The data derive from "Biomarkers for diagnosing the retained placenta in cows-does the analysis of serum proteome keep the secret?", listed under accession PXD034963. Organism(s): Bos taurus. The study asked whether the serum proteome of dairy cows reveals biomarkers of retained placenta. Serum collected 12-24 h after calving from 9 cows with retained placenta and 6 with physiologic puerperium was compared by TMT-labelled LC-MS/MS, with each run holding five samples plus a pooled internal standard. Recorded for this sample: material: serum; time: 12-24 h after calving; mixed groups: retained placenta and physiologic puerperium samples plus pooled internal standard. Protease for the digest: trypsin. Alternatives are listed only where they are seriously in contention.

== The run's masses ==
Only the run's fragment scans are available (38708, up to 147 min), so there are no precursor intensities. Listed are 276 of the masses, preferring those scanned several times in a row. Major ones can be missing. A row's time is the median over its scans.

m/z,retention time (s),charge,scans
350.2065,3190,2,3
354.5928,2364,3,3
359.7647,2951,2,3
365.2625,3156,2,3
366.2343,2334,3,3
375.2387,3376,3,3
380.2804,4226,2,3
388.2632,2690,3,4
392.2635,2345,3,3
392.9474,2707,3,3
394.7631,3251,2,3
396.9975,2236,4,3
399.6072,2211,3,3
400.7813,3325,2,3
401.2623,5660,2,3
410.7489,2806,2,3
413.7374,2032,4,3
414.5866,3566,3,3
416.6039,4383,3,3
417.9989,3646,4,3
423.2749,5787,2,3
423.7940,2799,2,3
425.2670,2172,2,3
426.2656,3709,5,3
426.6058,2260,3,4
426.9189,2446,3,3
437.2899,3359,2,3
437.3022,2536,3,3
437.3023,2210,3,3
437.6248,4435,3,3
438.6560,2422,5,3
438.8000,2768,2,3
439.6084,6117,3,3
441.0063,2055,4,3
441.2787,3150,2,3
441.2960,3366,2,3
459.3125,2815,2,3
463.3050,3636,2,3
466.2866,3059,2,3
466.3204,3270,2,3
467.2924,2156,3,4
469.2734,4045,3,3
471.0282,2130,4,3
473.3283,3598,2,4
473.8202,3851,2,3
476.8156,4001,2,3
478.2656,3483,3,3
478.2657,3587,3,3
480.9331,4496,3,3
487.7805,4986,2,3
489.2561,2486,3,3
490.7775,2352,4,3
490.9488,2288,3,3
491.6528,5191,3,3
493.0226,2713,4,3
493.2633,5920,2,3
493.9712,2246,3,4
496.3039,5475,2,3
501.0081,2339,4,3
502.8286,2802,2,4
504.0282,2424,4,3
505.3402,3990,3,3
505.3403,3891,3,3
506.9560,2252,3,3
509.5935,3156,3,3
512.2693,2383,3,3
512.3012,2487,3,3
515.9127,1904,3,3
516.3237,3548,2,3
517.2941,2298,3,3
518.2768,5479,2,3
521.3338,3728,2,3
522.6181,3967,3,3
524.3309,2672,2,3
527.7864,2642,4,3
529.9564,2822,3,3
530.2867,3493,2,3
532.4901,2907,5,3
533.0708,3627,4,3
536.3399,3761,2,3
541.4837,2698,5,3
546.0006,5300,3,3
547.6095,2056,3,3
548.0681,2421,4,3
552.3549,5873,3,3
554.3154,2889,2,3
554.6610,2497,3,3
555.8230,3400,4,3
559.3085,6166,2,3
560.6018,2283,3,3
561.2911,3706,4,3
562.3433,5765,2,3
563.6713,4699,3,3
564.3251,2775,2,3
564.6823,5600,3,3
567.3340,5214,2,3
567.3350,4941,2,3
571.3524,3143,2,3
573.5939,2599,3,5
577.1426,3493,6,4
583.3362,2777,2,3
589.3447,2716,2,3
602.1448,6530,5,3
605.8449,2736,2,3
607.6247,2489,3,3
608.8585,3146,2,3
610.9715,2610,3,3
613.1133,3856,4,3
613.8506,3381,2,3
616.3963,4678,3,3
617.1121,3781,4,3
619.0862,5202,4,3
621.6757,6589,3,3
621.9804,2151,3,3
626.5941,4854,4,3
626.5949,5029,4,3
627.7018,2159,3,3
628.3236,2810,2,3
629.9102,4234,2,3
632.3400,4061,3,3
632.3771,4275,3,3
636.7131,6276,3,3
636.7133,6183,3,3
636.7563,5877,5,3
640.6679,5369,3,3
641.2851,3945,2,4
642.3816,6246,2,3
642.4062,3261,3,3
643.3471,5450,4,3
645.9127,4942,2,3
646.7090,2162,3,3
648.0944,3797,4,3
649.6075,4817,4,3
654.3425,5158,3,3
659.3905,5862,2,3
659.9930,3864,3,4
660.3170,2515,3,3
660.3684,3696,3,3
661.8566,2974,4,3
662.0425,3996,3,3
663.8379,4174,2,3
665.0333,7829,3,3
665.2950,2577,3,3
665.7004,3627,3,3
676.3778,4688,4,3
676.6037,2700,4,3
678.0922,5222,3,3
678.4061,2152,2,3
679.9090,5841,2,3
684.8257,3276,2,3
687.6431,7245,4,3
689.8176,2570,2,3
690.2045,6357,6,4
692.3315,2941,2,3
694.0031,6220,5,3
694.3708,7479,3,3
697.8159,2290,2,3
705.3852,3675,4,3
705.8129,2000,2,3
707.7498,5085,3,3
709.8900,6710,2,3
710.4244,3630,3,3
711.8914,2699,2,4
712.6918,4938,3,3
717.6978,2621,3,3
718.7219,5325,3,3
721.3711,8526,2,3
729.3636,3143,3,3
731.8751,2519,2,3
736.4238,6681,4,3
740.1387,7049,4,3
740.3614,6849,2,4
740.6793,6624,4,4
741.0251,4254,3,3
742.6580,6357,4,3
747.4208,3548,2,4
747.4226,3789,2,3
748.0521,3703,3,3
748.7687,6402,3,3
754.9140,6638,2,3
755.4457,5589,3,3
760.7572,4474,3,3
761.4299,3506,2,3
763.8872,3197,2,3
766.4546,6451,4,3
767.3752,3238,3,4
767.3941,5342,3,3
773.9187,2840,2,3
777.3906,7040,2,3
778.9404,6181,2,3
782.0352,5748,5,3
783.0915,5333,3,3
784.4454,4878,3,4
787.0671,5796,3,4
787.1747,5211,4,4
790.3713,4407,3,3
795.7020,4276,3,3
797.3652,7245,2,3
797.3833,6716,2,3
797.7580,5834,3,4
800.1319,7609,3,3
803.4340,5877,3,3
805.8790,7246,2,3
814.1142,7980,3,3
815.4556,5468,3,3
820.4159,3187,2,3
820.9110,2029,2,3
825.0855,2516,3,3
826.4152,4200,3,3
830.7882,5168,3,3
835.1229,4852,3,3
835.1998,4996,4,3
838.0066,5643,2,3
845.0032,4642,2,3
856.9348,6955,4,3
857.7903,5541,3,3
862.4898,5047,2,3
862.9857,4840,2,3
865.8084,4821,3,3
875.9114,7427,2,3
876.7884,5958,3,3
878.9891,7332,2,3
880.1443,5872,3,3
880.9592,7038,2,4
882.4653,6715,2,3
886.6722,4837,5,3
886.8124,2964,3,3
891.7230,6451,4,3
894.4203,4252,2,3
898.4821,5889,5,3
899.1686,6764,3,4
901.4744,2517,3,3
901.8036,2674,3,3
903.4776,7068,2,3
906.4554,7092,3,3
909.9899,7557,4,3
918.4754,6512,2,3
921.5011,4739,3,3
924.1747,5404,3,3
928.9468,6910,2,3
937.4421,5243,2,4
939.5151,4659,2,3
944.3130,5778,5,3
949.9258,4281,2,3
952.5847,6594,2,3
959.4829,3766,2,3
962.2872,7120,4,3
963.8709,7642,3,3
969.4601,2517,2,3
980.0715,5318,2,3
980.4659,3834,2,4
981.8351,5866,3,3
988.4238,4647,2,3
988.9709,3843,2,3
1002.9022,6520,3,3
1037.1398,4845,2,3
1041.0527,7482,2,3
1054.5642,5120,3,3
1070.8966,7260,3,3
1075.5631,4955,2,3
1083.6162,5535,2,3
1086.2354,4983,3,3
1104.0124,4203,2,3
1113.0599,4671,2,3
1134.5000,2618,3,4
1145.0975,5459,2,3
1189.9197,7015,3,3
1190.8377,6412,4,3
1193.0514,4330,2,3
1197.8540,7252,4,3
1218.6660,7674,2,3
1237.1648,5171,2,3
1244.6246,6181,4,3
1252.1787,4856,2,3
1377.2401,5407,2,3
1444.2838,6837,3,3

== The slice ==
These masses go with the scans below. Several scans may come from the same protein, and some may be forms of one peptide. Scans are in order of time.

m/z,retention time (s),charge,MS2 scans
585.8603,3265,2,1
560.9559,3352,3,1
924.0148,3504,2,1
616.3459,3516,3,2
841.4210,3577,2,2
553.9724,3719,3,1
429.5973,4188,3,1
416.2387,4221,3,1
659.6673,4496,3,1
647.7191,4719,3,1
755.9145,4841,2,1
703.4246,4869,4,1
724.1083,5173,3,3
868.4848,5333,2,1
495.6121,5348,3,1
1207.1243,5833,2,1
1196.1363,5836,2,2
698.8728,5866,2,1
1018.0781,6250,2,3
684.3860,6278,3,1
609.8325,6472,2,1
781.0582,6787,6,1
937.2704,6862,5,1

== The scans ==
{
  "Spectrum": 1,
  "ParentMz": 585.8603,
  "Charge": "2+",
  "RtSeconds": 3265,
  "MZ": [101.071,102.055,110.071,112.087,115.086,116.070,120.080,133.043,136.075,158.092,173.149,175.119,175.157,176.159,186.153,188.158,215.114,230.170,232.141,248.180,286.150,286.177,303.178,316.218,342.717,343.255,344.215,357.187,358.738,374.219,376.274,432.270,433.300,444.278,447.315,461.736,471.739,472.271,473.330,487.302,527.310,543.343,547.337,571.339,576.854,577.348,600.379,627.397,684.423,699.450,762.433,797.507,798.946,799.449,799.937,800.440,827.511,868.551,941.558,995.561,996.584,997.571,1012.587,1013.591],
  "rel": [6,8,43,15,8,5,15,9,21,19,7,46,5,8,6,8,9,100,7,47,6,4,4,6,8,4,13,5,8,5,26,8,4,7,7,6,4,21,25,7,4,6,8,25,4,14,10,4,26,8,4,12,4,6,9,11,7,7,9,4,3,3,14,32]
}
Labelled peaks:
mz,ion
175.119,y1
232.141,y2
303.178,y3
374.219,y4
487.302,y5
600.379,y6
699.450,y7
827.511,y8
344.215,b1
472.271,b2
571.339,b3
684.423,b4
797.507,b5
868.551,b6
158.092,y1-NH3
215.114,y2-NH3
286.150,y3-NH3
357.187,y4-NH3
316.218,a1
444.278,a2
543.343,a3
576.854,precursor-H2O++
577.348,precursor-NH3++
101.071,immonium Q
112.087,immonium R-NH3
230.170,cleaved tag
Putative peptide: [TMT6plex]-NQVIIAAGR (99%)

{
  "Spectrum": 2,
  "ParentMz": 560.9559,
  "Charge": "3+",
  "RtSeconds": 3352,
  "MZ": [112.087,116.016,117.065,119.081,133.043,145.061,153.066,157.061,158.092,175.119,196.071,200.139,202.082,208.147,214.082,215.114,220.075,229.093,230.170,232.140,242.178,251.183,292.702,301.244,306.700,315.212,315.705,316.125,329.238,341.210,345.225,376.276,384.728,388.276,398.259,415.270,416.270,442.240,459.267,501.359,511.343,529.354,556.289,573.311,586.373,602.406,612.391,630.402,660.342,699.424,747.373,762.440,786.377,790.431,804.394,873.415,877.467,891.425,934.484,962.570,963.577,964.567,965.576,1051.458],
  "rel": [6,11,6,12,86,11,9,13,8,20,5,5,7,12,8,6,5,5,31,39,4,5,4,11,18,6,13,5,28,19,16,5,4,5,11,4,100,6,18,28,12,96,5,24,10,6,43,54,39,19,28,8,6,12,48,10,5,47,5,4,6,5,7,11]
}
Labelled peaks:
mz,ion
175.119,y1
232.140,y2
345.225,y3
459.267,y4
573.311,y5
660.342,y6
747.373,y7
804.394,y8
891.425,y9
1051.458,y10
329.238,b1
416.270,b2
529.354,b3
630.402,b4
790.431,b5
877.467,b6
934.484,b7
158.092,y1-NH3
215.114,y2-NH3
442.240,y4-NH3
786.377,y8-H2O
873.415,y9-H2O
398.259,b2-H2O
511.343,b3-H2O
612.391,b4-H2O
301.244,a1
388.276,a2
501.359,a3
602.406,a4
762.440,a5
117.065,internal SG-CO
145.061,internal SG
202.082,internal SN
229.093,internal NN
316.125,internal SNN
112.087,immonium R-NH3
133.043,immonium C(cam)
230.170,cleaved tag
Putative peptide: [TMT6plex]-VSITC[Carbamidomethyl]SGSSNNIGR (99%)

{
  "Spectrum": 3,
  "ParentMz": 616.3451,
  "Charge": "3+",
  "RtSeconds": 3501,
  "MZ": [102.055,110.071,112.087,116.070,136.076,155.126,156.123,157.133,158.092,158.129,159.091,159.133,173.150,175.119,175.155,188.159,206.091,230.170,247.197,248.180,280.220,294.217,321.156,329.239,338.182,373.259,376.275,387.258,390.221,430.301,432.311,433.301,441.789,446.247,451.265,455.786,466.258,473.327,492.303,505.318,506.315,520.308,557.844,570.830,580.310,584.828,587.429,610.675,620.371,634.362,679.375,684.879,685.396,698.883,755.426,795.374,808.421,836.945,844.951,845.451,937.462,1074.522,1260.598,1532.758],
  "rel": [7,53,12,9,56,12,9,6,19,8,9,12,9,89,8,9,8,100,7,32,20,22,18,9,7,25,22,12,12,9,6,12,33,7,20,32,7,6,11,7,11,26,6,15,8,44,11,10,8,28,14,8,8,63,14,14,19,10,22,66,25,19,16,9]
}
Labelled peaks:
mz,ion
175.119,y1
338.182,y2
451.265,y3
580.310,y4
679.375,y5
808.421,y6
937.462,y7
1074.522,y8
1260.598,y9
587.429,b1
294.217,b1++
387.258,b2++
455.786,b3++
520.308,b4++
584.828,b5++
634.362,b6++
698.883,b7++
755.426,b8++
158.092,y1-NH3
321.156,y2-NH3
102.055,immonium E
110.071,immonium H
112.087,immonium R-NH3
136.076,immonium Y
159.091,immonium W
230.170,cleaved tag
Putative peptide: [TMT6plex]-K[TMT6plex]WHEEVEIYR (99%)

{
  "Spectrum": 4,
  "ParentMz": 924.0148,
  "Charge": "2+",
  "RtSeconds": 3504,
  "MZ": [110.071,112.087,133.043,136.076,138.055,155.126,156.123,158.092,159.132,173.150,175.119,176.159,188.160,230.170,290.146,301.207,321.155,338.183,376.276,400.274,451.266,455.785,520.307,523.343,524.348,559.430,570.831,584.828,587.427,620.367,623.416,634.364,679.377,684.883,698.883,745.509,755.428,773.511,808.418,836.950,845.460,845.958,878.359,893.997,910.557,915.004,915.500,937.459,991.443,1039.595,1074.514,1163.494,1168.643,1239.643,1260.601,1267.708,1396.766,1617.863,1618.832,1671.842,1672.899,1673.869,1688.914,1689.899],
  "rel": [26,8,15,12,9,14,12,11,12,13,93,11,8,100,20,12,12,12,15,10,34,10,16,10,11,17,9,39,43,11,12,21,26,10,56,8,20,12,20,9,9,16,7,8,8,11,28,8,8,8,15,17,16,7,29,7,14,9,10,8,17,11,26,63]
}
Same neutral mass as scan 3, in a different charge state and at about the same time. The peaks in common include that scan's y1, y2, y3, y5, y6, y7, y8 and y9.
Labelled peaks:
mz,ion
175.119,y1
338.183,y2
451.266,y3
679.377,y5
808.418,y6
937.459,y7
1074.514,y8
1260.601,y9
587.427,b1
773.511,b2
910.557,b3
1039.595,b4
1168.643,b5
584.828,b5++
1267.708,b6
634.364,b6++
1396.766,b7
698.883,b7++
755.428,b8++
1672.899,b9
836.950,b9++
158.092,y1-NH3
321.155,y2-NH3
559.430,a1
745.509,a2
915.004,precursor-H2O++
915.500,precursor-NH3++
110.071,immonium H
112.087,immonium R-NH3
136.076,immonium Y
230.170,cleaved tag
Putative peptide: [TMT6plex]-K[TMT6plex]WHEEVEIYR (99%)

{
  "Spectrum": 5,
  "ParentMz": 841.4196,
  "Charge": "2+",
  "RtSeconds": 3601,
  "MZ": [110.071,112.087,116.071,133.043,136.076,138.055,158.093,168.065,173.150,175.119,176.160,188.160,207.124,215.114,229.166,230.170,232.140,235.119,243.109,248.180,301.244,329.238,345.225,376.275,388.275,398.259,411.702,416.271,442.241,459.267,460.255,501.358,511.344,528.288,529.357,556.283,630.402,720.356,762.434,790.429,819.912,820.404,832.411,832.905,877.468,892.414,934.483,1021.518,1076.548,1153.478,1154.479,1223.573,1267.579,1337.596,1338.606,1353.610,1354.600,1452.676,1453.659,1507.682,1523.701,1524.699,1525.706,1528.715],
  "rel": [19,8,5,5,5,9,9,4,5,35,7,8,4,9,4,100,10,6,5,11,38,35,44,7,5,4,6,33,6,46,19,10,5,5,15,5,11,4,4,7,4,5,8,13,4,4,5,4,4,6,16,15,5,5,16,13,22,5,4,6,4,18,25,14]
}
Relative to scan 2, this peptide measures about 0.98 Da heavier. Shared peaks include that scan's b4, b5, b6, b7, y1, y2, y3 and y4. Shifted by that mass: that scan's y9 to 892.414.
Labelled peaks:
mz,ion
175.119,y1
232.140,y2
345.225,y3
459.267,y4
892.414,y9
1153.478,y11
1353.610,y13
329.238,b1
416.271,b2
529.357,b3
630.402,b4
790.429,b5
877.468,b6
934.483,b7
1021.518,b8
1223.573,b10
1337.596,b11
158.093,y1-NH3
215.114,y2-NH3
442.241,y4-NH3
398.259,b2-H2O
511.344,b3-H2O
301.244,a1
388.275,a2
501.358,a3
762.434,a5
832.411,precursor-H2O++
832.905,precursor-NH3++
112.087,immonium R-NH3
133.043,immonium C(cam)
230.170,cleaved tag
Putative peptide: [TMT6plex]-VSITC[Carbamidomethyl]SGSSN[Deamidated]NIGR (98%)

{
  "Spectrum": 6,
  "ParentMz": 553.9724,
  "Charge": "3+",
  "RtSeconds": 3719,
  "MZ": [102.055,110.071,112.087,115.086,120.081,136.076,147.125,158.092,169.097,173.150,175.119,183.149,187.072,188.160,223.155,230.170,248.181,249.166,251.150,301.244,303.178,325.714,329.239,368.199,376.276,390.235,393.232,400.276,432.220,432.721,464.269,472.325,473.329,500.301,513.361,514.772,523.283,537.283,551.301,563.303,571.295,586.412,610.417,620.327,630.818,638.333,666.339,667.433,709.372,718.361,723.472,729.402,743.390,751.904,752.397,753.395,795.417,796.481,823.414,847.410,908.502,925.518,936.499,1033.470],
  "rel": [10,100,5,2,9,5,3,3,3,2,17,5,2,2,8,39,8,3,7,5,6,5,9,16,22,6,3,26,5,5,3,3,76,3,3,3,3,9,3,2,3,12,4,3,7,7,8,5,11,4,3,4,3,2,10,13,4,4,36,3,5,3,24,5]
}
Labelled peaks:
mz,ion
175.119,y1
303.178,y3
432.220,y4
368.199,y6++
432.721,y7++
630.818,y11++
666.339,y12++
329.239,b1
400.276,b2
610.417,b4
667.433,b5
796.481,b6
925.518,b7
158.092,y1-NH3
571.295,y5-NH3
718.361,y6-NH3
847.410,y7-NH3
1033.470,y9-NH3
301.244,a1
102.055,immonium E
112.087,immonium R-NH3
120.081,immonium F
230.170,cleaved tag
Putative peptide: [TMT6plex]-VAPLGEEFREGAR (99%)
Likely also present: [TMT6plex]-YASSANLHLPK[TMT6plex] (3+), giving y1 376.276, b2 464.269, y2 473.329, b3 551.301, y3 586.412, b4 638.333, b5 709.372, y4 723.472, b6 823.414, b7 936.499

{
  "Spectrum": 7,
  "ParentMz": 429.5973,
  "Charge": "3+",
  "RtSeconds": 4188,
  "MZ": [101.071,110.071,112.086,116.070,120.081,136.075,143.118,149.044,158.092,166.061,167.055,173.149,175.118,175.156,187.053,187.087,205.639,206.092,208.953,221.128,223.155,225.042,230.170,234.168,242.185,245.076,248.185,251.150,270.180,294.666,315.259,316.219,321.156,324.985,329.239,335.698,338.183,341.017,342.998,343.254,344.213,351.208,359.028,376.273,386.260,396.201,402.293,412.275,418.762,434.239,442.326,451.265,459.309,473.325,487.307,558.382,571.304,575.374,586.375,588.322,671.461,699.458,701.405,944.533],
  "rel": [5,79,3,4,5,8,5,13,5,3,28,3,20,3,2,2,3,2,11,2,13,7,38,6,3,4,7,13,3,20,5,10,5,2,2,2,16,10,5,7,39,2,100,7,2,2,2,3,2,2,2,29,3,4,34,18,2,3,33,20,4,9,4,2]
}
Labelled peaks:
mz,ion
175.118,y1
338.183,y2
451.265,y3
588.322,y4
294.666,y4++
701.405,y5
351.208,y5++
944.533,y8
343.254,b1
487.307,b3
586.375,b4
699.458,b5
418.762,b6++
158.092,y1-NH3
321.156,y2-NH3
434.239,y3-NH3
571.304,y4-NH3
412.275,b2-H2O
315.259,a1
402.293,a2
459.309,a3
558.382,a4
671.461,a5
223.155,internal LH-CO
251.150,internal LH
270.180,internal GVL
110.071,immonium H
112.086,immonium R-NH3
136.075,immonium Y
230.170,cleaved tag
Putative peptide: [TMT6plex]-LSGVLHIYR (99%)

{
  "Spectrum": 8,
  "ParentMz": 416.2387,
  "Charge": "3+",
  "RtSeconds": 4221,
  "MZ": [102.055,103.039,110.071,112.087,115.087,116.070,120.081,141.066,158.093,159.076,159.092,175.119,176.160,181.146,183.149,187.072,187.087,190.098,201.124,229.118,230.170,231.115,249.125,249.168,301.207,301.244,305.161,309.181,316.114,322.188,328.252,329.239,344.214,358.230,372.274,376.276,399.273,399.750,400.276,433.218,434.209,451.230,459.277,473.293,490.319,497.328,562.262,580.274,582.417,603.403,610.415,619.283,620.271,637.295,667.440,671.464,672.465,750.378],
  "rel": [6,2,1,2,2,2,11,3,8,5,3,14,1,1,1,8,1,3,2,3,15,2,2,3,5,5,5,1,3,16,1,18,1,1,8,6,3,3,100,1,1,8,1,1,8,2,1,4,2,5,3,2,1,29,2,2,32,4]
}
Against scan 6, the neutral mass is about 413.20 Da lighter. The peaks in common include that scan's b1, b2, b4, b5 and y1.
Labelled peaks:
mz,ion
175.119,y1
322.188,y2
451.230,y3
580.274,y4
637.295,y5
750.378,y6
329.239,b1
400.276,b2
497.328,b3
610.415,b4
667.440,b5
158.093,y1-NH3
305.161,y2-NH3
433.218,y3-H2O
562.262,y4-H2O
619.283,y5-H2O
620.271,y5-NH3
301.244,a1
582.417,a4
159.076,internal GE-CO
187.072,internal GE
316.114,internal GEE
102.055,immonium E
112.087,immonium R-NH3
120.081,immonium F
230.170,cleaved tag
Putative peptide: [TMT6plex]-VAPLGEEFR (99%)

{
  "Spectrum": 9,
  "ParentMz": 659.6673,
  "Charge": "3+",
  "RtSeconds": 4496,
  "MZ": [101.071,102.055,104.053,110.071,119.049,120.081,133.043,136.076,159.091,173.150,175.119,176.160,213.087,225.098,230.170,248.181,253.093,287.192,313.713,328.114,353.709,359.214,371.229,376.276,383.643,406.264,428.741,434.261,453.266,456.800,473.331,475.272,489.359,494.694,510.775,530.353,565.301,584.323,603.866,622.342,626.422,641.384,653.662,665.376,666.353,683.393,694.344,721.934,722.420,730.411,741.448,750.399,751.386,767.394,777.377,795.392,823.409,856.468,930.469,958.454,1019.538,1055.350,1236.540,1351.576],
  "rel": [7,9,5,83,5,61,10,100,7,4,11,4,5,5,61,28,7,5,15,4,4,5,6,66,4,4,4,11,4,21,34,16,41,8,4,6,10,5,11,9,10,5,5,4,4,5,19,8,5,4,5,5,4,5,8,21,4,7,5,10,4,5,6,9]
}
Labelled peaks:
mz,ion
376.276,y1
489.359,y2
626.422,y3
313.713,y3++
741.448,y4
371.229,y4++
856.468,y5
428.741,y5++
1019.538,y6
287.192,b1
434.261,b2
565.301,b3
694.344,b4
795.392,b5
958.454,b6
1236.540,b8
1351.576,b9
777.377,b5-H2O
406.264,a2
666.353,a4
767.394,a5
653.662,precursor-H2O+++
225.098,internal DH-CO
253.093,internal DH
102.055,immonium E
104.053,immonium M
110.071,immonium H
120.081,immonium F
136.076,immonium Y
230.170,cleaved tag
Putative peptide: [TMT6plex]-GFMETYYDDHLK[TMT6plex] (99%)

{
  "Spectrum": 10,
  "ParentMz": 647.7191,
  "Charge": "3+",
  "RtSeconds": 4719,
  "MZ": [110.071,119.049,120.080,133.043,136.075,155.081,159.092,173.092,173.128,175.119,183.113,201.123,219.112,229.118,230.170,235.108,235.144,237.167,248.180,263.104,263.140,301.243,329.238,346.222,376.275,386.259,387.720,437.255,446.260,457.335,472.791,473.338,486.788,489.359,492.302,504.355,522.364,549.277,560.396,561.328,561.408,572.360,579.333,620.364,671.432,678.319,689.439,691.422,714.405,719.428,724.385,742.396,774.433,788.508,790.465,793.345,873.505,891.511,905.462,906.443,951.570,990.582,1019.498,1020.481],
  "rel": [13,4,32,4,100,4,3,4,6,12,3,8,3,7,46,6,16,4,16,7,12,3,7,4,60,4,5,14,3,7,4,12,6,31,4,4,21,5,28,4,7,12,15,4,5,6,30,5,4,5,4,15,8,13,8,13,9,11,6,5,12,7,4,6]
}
Labelled peaks:
mz,ion
376.275,y1
489.359,y2
560.396,y3
689.439,y4
788.508,y5
951.570,y6
457.335,b2
572.360,b3
719.428,b4
790.465,b5
891.511,b6
446.260,b6++
990.582,b7
671.432,y4-H2O
873.505,b6-H2O
437.255,b6-H2O++
486.788,b7-H2O++
774.433,b12-H2O++
155.081,internal AT-H2O
173.092,internal AT
173.128,internal TV-CO
183.113,internal TV-H2O
201.123,internal TV
219.112,internal FA
229.118,internal VE
235.108,internal DF-CO
235.144,internal VY-CO
263.104,internal DF
263.140,internal VY
620.364,internal K[TMT6plex]DF
120.080,immonium F
136.075,immonium Y
230.170,cleaved tag
Putative peptide: VK[TMT6plex]DFATVYVEAIK[TMT6plex] (99%)

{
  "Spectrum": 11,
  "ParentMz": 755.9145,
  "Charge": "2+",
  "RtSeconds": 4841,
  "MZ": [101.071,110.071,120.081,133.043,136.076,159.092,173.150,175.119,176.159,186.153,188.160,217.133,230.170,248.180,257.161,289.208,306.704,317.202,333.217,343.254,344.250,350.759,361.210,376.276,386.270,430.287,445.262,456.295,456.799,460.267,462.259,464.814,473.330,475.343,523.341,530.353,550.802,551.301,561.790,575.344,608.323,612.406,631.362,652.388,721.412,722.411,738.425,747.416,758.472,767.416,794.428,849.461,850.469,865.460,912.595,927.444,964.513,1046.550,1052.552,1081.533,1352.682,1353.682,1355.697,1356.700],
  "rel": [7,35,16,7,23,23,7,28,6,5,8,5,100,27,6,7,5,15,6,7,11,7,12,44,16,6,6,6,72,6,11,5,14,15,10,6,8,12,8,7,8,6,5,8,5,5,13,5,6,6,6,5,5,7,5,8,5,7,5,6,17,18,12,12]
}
Labelled peaks: nothing assigned
Putative peptide: unknown

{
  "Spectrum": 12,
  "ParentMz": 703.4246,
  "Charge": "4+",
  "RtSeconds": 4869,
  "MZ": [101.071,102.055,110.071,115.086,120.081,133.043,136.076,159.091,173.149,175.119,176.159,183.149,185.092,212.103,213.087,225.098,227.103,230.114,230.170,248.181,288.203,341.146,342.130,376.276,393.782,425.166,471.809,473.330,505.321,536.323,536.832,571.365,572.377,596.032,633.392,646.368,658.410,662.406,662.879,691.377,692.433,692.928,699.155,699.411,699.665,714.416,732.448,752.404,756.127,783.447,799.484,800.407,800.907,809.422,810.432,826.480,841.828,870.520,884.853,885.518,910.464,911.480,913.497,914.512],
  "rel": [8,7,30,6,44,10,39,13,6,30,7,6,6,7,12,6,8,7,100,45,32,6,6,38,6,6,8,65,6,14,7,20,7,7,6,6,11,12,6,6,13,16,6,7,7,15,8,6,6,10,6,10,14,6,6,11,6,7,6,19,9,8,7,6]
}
Labelled peaks:
mz,ion
175.119,y1
288.203,y2
826.480,y7
913.497,y8
692.433,y10++
870.520,y13++
699.411,y16+++
471.809,b4++
536.323,b5++
714.416,b8++
633.392,b10+++
662.406,b11+++
732.448,b13+++
756.127,b14+++
841.828,b16+++
699.155,precursor-NH3++++
101.071,immonium Q
102.055,immonium E
230.170,cleaved tag
Putative peptide: [TMT6plex]-QK[TMT6plex]VQELQDK[TMT6plex]LSPLAQELR (99%)

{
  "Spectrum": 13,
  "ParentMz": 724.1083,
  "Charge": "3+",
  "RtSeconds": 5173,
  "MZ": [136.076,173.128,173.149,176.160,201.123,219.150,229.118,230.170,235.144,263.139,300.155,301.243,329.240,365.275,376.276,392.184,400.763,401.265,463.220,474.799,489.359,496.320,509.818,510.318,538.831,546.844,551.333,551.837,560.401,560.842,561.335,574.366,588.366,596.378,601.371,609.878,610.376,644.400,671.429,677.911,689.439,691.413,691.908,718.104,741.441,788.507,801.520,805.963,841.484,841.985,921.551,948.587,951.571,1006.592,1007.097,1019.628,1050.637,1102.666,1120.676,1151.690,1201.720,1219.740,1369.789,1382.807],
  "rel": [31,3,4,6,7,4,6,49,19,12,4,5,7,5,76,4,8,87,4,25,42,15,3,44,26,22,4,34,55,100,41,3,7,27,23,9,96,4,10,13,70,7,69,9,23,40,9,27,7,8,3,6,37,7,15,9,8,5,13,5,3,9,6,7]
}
Relative to scan 10, the neutral mass is about 229.17 Da heavier. Shared peaks include scan 10's y1, y2, y3, y4, y5 and y6. Moved by the same mass, divided by the ion's charge: scan 10's b3 to 801.520, b4 to 948.587, b5 to 1019.628, b6 to 1120.676, b6++ to 560.842.
Labelled peaks:
mz,ion
376.276,y1
489.359,y2
560.401,y3
689.439,y4
788.507,y5
951.571,y6
1050.637,y7
1151.690,y8
1369.789,y10
329.240,b1
801.520,b3
401.265,b3++
948.587,b4
474.799,b4++
1019.628,b5
510.318,b5++
1120.676,b6
560.842,b6++
1219.740,b7
610.376,b7++
1382.807,b8
691.908,b8++
741.441,b9++
805.963,b10++
841.484,b11++
671.429,y4-H2O
1102.666,b6-H2O
551.837,b6-H2O++
601.371,b7-H2O++
301.243,a1
718.104,precursor-H2O+++
173.128,internal TV-CO
201.123,internal TV
229.118,internal VE
235.144,internal VY-CO
263.139,internal VY
300.155,internal VEA
392.184,internal YVE
463.220,internal YVEA
136.076,immonium Y
230.170,cleaved tag
841.985,b11++ isotope
Putative peptide: [TMT6plex]-VK[TMT6plex]DFATVYVEAIK[TMT6plex] (99%)

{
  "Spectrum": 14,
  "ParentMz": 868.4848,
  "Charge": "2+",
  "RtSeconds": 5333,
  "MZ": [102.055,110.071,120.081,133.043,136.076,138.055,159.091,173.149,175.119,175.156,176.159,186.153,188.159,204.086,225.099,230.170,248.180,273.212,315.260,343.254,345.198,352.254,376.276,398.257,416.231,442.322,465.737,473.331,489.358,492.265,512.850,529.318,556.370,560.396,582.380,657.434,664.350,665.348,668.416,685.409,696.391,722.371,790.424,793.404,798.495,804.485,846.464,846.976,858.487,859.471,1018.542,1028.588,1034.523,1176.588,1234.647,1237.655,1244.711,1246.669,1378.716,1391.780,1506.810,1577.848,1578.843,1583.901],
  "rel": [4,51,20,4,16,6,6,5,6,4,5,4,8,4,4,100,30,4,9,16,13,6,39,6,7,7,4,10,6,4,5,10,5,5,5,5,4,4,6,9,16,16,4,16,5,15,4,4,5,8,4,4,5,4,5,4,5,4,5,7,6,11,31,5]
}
Compared with scan 10, this peptide measures about 205.18 Da lighter. Recurring here: scan 10's y1, y2 and y3.
Labelled peaks:
mz,ion
376.276,y1
489.358,y2
560.396,y3
1244.711,y9
1391.780,y10
696.391,y10++
345.198,b1
492.265,b2
664.350,b4
1176.588,b8
859.471,precursor-H2O++
120.081,immonium F
136.076,immonium Y
230.170,cleaved tag
Putative peptide: [TMT6plex]-DFATVYVEAIK[TMT6plex] with a sodium ion in place of a proton (+21.982 Da); the site is not settled (90%)

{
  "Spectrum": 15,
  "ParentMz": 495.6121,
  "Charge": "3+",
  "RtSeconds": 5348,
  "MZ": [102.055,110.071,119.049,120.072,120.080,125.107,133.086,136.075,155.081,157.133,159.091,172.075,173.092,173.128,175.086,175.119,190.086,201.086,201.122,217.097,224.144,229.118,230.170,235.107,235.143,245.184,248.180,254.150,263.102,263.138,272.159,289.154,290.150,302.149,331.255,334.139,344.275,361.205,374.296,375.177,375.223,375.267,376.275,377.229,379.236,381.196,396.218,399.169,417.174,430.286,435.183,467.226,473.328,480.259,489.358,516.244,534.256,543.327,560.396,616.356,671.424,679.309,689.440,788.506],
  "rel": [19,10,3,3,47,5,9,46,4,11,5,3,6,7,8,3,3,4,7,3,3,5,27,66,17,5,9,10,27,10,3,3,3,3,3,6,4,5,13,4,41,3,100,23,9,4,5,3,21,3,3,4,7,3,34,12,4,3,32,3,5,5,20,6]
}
Against scan 14, the neutral mass is about 251.14 Da lighter. Shared peaks include that scan's y1, y2 and y3.
Labelled peaks:
mz,ion
376.275,y1
489.358,y2
245.184,y2++
560.396,y3
689.440,y4
788.506,y5
263.102,b2
334.139,b3
435.183,b4
534.256,b5
671.424,y4-H2O
417.174,b4-H2O
516.244,b5-H2O
679.309,b6-H2O
235.107,a2
155.081,internal AT-H2O
173.092,internal AT
173.128,internal TV-CO
201.086,internal EA
201.122,internal TV
229.118,internal VE
235.143,internal VY-CO
254.150,internal ATV-H2O
263.138,internal VY
272.159,internal ATV
102.055,immonium E
120.080,immonium F
136.075,immonium Y
230.170,cleaved tag
Putative peptide: DFATVYVEAIK[TMT6plex] (99%)

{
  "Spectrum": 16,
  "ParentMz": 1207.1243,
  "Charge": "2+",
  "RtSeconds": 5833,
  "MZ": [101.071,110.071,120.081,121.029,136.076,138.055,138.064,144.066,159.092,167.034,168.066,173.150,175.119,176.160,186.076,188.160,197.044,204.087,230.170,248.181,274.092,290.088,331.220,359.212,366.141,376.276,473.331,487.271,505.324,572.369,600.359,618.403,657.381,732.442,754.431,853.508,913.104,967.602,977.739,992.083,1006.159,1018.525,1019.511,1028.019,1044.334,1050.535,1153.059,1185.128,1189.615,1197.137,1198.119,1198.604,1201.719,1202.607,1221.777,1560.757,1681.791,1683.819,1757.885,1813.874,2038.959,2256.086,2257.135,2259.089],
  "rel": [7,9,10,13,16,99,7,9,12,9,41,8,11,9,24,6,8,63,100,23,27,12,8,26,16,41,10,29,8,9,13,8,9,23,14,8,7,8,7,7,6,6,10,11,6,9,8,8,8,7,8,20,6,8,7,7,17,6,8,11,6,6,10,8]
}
Labelled peaks:
mz,ion
376.276,y1
505.324,y2
618.403,y3
732.442,y4
1202.607,y7
1560.757,y10
1813.874,y13
1028.019,y15++
359.212,b1
487.271,b2
600.359,b3
657.381,b4
754.431,b5
853.508,b6
1681.791,b12
1019.511,y15-NH3++
331.220,a1
572.369,a3
1198.119,precursor-H2O++
1198.604,precursor-NH3++
101.071,immonium Q
120.081,immonium F
159.092,immonium W
230.170,cleaved tag
Putative peptide: [TMT6plex]-EQLGPVTQEFWDNLEK[TMT6plex] + a sodium ion in place of a proton (+21.982 Da) (site open) (90%)

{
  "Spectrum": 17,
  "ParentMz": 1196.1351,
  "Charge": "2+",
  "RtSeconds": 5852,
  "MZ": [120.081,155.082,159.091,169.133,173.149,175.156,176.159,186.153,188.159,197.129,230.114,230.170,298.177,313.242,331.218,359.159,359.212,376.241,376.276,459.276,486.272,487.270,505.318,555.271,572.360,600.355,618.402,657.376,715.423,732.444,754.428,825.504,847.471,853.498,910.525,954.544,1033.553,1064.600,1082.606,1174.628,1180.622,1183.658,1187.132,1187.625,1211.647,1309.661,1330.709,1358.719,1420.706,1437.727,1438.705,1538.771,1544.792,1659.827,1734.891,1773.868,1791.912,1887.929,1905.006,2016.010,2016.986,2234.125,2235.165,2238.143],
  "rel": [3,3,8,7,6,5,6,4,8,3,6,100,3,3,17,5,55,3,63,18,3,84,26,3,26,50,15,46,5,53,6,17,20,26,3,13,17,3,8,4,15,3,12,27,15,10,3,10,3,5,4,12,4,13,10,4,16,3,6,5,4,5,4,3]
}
Against scan 16, this peptide measures about 21.98 Da lighter. Recurring here: scan 16's b3, b4, b5, b6, y1, y2, y3 and y4. Moved by the same mass: scan 16's b12 to 1659.827, y7 to 1180.622, y10 to 1538.771, y13 to 1791.912.
Labelled peaks:
mz,ion
376.276,y1
505.318,y2
618.402,y3
732.444,y4
847.471,y5
1033.553,y6
1180.622,y7
1309.661,y8
1437.727,y9
1538.771,y10
1734.891,y12
1791.912,y13
1905.006,y14
359.212,b1
487.270,b2
600.355,b3
657.376,b4
754.428,b5
853.498,b6
954.544,b7
1082.606,b8
1211.647,b9
1358.719,b10
1544.792,b11
1659.827,b12
1773.868,b13
2016.010,b15
715.423,y4-NH3
1420.706,y9-NH3
1064.600,b8-H2O
331.218,a1
459.276,a2
572.360,a3
825.504,a6
1183.658,a9
1187.132,precursor-H2O++
1187.625,precursor-NH3++
155.082,internal GP
169.133,internal PV-CO
197.129,internal PV
230.114,internal TQ
298.177,internal PVT
359.159,internal TQE
120.081,immonium F
159.091,immonium W
230.170,cleaved tag
Putative peptide: [TMT6plex]-EQLGPVTQEFWDNLEK[TMT6plex] (99%)

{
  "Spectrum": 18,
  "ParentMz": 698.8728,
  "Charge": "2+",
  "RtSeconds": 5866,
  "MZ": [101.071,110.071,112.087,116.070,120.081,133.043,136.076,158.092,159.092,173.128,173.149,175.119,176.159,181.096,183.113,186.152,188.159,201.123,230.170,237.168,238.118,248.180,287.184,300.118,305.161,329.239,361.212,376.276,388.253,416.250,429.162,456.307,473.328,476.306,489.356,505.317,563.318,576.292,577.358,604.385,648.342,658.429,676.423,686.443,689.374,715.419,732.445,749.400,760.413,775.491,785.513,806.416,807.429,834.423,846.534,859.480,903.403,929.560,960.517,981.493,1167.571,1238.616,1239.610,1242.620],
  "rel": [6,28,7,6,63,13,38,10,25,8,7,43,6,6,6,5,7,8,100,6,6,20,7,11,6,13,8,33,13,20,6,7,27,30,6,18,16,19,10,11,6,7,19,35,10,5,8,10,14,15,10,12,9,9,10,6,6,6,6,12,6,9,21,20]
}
Labelled peaks:
mz,ion
175.119,y1
648.342,y6
834.423,y7
981.493,y8
416.250,b1
563.318,b2
749.400,b3
806.416,b4
158.092,y1-NH3
305.161,y2-NH3
388.253,a1
112.087,immonium R-NH3
120.081,immonium F
159.092,immonium W
230.170,cleaved tag
Putative peptide: [TMT6plex]-WFWGPTAFR (75%)

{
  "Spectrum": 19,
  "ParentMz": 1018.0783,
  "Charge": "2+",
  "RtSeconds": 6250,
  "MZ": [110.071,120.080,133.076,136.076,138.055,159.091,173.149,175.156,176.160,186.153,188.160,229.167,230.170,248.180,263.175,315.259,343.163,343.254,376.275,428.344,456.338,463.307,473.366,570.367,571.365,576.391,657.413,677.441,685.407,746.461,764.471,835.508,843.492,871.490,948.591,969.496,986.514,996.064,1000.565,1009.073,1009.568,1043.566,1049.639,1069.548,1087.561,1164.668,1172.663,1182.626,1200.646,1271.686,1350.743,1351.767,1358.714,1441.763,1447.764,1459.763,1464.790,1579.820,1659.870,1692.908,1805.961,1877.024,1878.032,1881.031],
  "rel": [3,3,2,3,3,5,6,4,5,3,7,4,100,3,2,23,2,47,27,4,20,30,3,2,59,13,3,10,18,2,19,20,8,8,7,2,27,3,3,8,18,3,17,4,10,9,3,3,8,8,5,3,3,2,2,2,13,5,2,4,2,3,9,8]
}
Labelled peaks:
mz,ion
376.275,y1
463.307,y2
576.391,y3
677.441,y4
764.471,y5
835.508,y6
948.591,y7
1049.639,y8
1164.668,y9
1350.743,y10
1464.790,y11
1579.820,y12
1692.908,y13
343.254,b1
456.338,b2
571.365,b3
685.407,b4
871.490,b5
986.514,b6
1087.561,b7
1200.646,b8
1271.686,b9
1358.714,b10
1459.763,b11
1659.870,b13
746.461,y5-H2O
1447.764,y11-NH3
969.496,b6-NH3
1069.548,b7-H2O
1182.626,b8-H2O
1441.763,b11-H2O
315.259,a1
428.344,a2
657.413,a4
843.492,a5
1009.073,precursor-H2O++
1009.568,precursor-NH3++
343.163,internal LDN
159.091,immonium W
230.170,cleaved tag
Putative peptide: [TMT6plex]-LLDNWDTLASTLSK[TMT6plex] (99%)

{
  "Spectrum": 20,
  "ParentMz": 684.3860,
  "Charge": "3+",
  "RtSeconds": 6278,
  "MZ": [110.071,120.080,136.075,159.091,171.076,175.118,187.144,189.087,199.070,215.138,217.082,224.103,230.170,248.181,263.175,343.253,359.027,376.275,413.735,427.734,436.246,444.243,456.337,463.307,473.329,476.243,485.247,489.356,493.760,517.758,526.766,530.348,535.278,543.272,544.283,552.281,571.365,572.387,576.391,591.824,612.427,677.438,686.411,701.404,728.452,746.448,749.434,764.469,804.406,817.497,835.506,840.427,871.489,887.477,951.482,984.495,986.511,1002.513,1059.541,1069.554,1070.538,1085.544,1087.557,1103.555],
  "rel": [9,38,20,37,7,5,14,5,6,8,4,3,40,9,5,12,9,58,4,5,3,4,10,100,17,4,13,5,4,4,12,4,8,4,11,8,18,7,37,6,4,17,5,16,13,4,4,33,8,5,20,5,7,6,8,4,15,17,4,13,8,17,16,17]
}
Labelled peaks: nothing assigned
Putative peptide: no peptide assigned

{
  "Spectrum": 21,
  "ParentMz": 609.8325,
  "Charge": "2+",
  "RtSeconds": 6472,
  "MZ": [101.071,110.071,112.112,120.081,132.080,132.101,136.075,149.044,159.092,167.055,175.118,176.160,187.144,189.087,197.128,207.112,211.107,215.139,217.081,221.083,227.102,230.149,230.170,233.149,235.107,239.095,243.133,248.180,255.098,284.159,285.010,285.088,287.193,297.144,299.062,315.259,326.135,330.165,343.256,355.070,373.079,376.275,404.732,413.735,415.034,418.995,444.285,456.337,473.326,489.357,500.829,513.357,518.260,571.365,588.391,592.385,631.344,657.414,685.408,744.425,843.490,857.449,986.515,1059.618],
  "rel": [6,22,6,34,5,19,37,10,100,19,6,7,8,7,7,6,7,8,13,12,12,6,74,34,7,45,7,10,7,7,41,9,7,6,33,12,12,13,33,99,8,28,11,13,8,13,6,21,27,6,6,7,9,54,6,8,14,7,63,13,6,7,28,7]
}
Against scan 19, this peptide measures about 816.49 Da lighter. Shared peaks include scan 19's b1, b2, b3, b4 and b6. Shifted by that mass: scan 19's y7 to 132.101 (y1 here), y8 to 233.149 (y2 here).
Labelled peaks:
mz,ion
132.101,y1
233.149,y2
343.256,b1
456.337,b2
571.365,b3
685.408,b4
986.515,b6
215.139,y2-H2O
330.165,y3-H2O
315.259,a1
657.414,a4
159.092,immonium W
230.170,cleaved tag
Putative peptide: [TMT6plex]-LLDNWDTL (99%)

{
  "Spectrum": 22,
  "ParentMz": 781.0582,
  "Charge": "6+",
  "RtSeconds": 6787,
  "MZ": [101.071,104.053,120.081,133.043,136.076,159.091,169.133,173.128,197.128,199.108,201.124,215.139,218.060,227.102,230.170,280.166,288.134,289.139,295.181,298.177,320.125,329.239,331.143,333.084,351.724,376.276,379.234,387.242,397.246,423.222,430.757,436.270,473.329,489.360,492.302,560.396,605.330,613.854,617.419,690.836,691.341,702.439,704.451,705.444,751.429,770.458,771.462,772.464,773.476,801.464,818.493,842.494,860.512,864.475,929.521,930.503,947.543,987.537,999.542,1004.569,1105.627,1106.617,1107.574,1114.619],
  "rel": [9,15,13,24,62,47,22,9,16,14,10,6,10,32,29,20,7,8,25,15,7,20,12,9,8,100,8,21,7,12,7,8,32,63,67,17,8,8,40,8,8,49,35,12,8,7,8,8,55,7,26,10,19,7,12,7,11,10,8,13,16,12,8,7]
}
Labelled peaks:
mz,ion
376.276,y1
489.360,y2
987.537,y6
773.476,b5
101.071,immonium Q
104.053,immonium M
120.081,immonium F
136.076,immonium Y
159.091,immonium W
230.170,cleaved tag
Putative peptide: [TMT6plex]-SPFLVEQFQEYFLGGLEDMAFWSTN[Deamidated]IYHLTSYM[Oxidation]LK[TMT6plex] at M+1 (30%) / [TMT6plex]-SPFLVEQFQEYFLGGLEDMAFWSTNIYHLTSYM[Oxidation]LK[TMT6plex] at M+2 (10%) / [TMT6plex]-SPFLVEQFQ[Deamidated]EYFLGGLEDMAFWSTNIYHLTSYM[Oxidation]LK[TMT6plex] at M+1 (5%) / [TMT6plex]-SPFLVEQ[Deamidated]FQEYFLGGLEDMAFWSTNIYHLTSYM[Oxidation]LK[TMT6plex] at M+1 (5%)
A deamidated peptide is hard to tell from a heavier isotope of the unmodified one.

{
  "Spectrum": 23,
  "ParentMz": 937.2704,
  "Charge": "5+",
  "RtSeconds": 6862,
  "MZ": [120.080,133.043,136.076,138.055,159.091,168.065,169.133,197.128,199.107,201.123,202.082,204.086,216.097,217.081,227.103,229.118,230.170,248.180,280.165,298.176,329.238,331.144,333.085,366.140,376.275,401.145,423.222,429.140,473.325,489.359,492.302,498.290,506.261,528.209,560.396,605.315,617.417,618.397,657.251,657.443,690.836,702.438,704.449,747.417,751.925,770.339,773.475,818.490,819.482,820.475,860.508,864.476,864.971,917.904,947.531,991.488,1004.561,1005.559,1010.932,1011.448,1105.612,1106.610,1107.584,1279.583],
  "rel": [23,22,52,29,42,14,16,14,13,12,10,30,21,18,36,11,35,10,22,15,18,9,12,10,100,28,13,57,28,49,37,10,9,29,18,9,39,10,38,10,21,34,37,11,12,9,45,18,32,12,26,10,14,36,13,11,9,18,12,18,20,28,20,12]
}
Labelled peaks:
mz,ion
376.275,y1
489.359,y2
864.971,y12++
773.475,b5
120.080,immonium F
136.076,immonium Y
159.091,immonium W
230.170,cleaved tag
Putative peptide: [TMT6plex]-SPFLVEQFQEYFLGGLEDMAFWSTNIYHLTSYM[Oxidation]LK[TMT6plex] at M+3 (15%) / [TMT6plex]-SPFLVEQFQEYFLGGLEDMAFWSTN[Deamidated]IYHLTSYM[Oxidation]LK[TMT6plex] at M+2 (5%) / [TMT6plex]-SPFLVEQFQ[Deamidated]EYFLGGLEDMAFWSTNIYHLTSYM[Oxidation]LK[TMT6plex] at M+2 (5%) / [TMT6plex]-SPFLVEQ[Deamidated]FQEYFLGGLEDMAFWSTNIYHLTSYM[Oxidation]LK[TMT6plex] at M+2 (5%)
A deamidated peptide is hard to tell from a heavier isotope of the unmodified one.

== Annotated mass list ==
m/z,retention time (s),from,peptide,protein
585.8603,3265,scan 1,[TMT6plex]-NQVIIAAGR,GPLD1
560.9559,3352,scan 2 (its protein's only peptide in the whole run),[TMT6plex]-VSITC[Carbamidomethyl]SGSSNNIGR,Ig-like domain-containing protein (G5E5V1) (rests on one peptide)
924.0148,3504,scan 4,[TMT6plex]-K[TMT6plex]WHEEVEIYR,APOA1
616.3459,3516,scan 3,[TMT6plex]-K[TMT6plex]WHEEVEIYR,APOA1
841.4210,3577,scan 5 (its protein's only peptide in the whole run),[TMT6plex]-VSITC[Carbamidomethyl]SGSSN[Deamidated]NIGR,Ig-like domain-containing protein (G5E5V1) (rests on one peptide)
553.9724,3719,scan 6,[TMT6plex]-VAPLGEEFREGAR,APOA1
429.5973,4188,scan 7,[TMT6plex]-LSGVLHIYR,GPLD1
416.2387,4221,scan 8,[TMT6plex]-VAPLGEEFR,APOA1
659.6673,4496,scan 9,[TMT6plex]-GFMETYYDDHLK[TMT6plex],APOC4
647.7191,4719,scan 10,VK[TMT6plex]DFATVYVEAIK[TMT6plex],APOA1
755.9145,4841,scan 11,unknown,-
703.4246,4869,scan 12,[TMT6plex]-QK[TMT6plex]VQELQDK[TMT6plex]LSPLAQELR,APOA1
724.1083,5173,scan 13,[TMT6plex]-VK[TMT6plex]DFATVYVEAIK[TMT6plex],APOA1
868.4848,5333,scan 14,[TMT6plex]-DFATVYVEAIK[TMT6plex] with a sodium ion in place of a proton (+21.982 Da); the site is not settled,APOA1
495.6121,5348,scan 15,DFATVYVEAIK[TMT6plex],APOA1
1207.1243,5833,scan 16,[TMT6plex]-EQLGPVTQEFWDNLEK[TMT6plex] + a sodium ion in place of a proton (+21.982 Da) (site open),APOA1
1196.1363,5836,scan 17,[TMT6plex]-EQLGPVTQEFWDNLEK[TMT6plex],APOA1
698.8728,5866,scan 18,[TMT6plex]-WFWGPTAFR (uncertain),"APOC4, if the peptide is right"
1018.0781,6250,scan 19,[TMT6plex]-LLDNWDTLASTLSK[TMT6plex],APOA1
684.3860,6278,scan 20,unknown,-
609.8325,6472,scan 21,[TMT6plex]-LLDNWDTL,APOA1
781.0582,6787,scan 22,[TMT6plex]-SPFLVEQFQEYFLGGLEDMAFWSTN[Deamidated]IYHLTSYM[Oxidation]LK[TMT6plex] at M+1 (only a guess),"GPLD1, if the peptide is right"
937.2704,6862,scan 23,[TMT6plex]-SPFLVEQFQEYFLGGLEDMAFWSTNIYHLTSYM[Oxidation]LK[TMT6plex] at M+3 (only a guess),"GPLD1, if the peptide is right"

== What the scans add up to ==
- Scans 1 and 7: 2 peptides of Phosphatidylinositol-glycan-specific phospholipase D (GPLD1, P80109). These scans cover residues 812-820 and 827-835 of its 839 residues. Scans 22 and 23 may belong here too.
- Scans 3, 4, 6, 8, 10, 12, 13, 14, 15, 16, 17, 19 and 21: 9 peptides of Apolipoprotein A-I (APOA1, P15497). These scans cover residues 34-46, 69-82, 85-100, 130-139 and 142-172 of its 265 residues.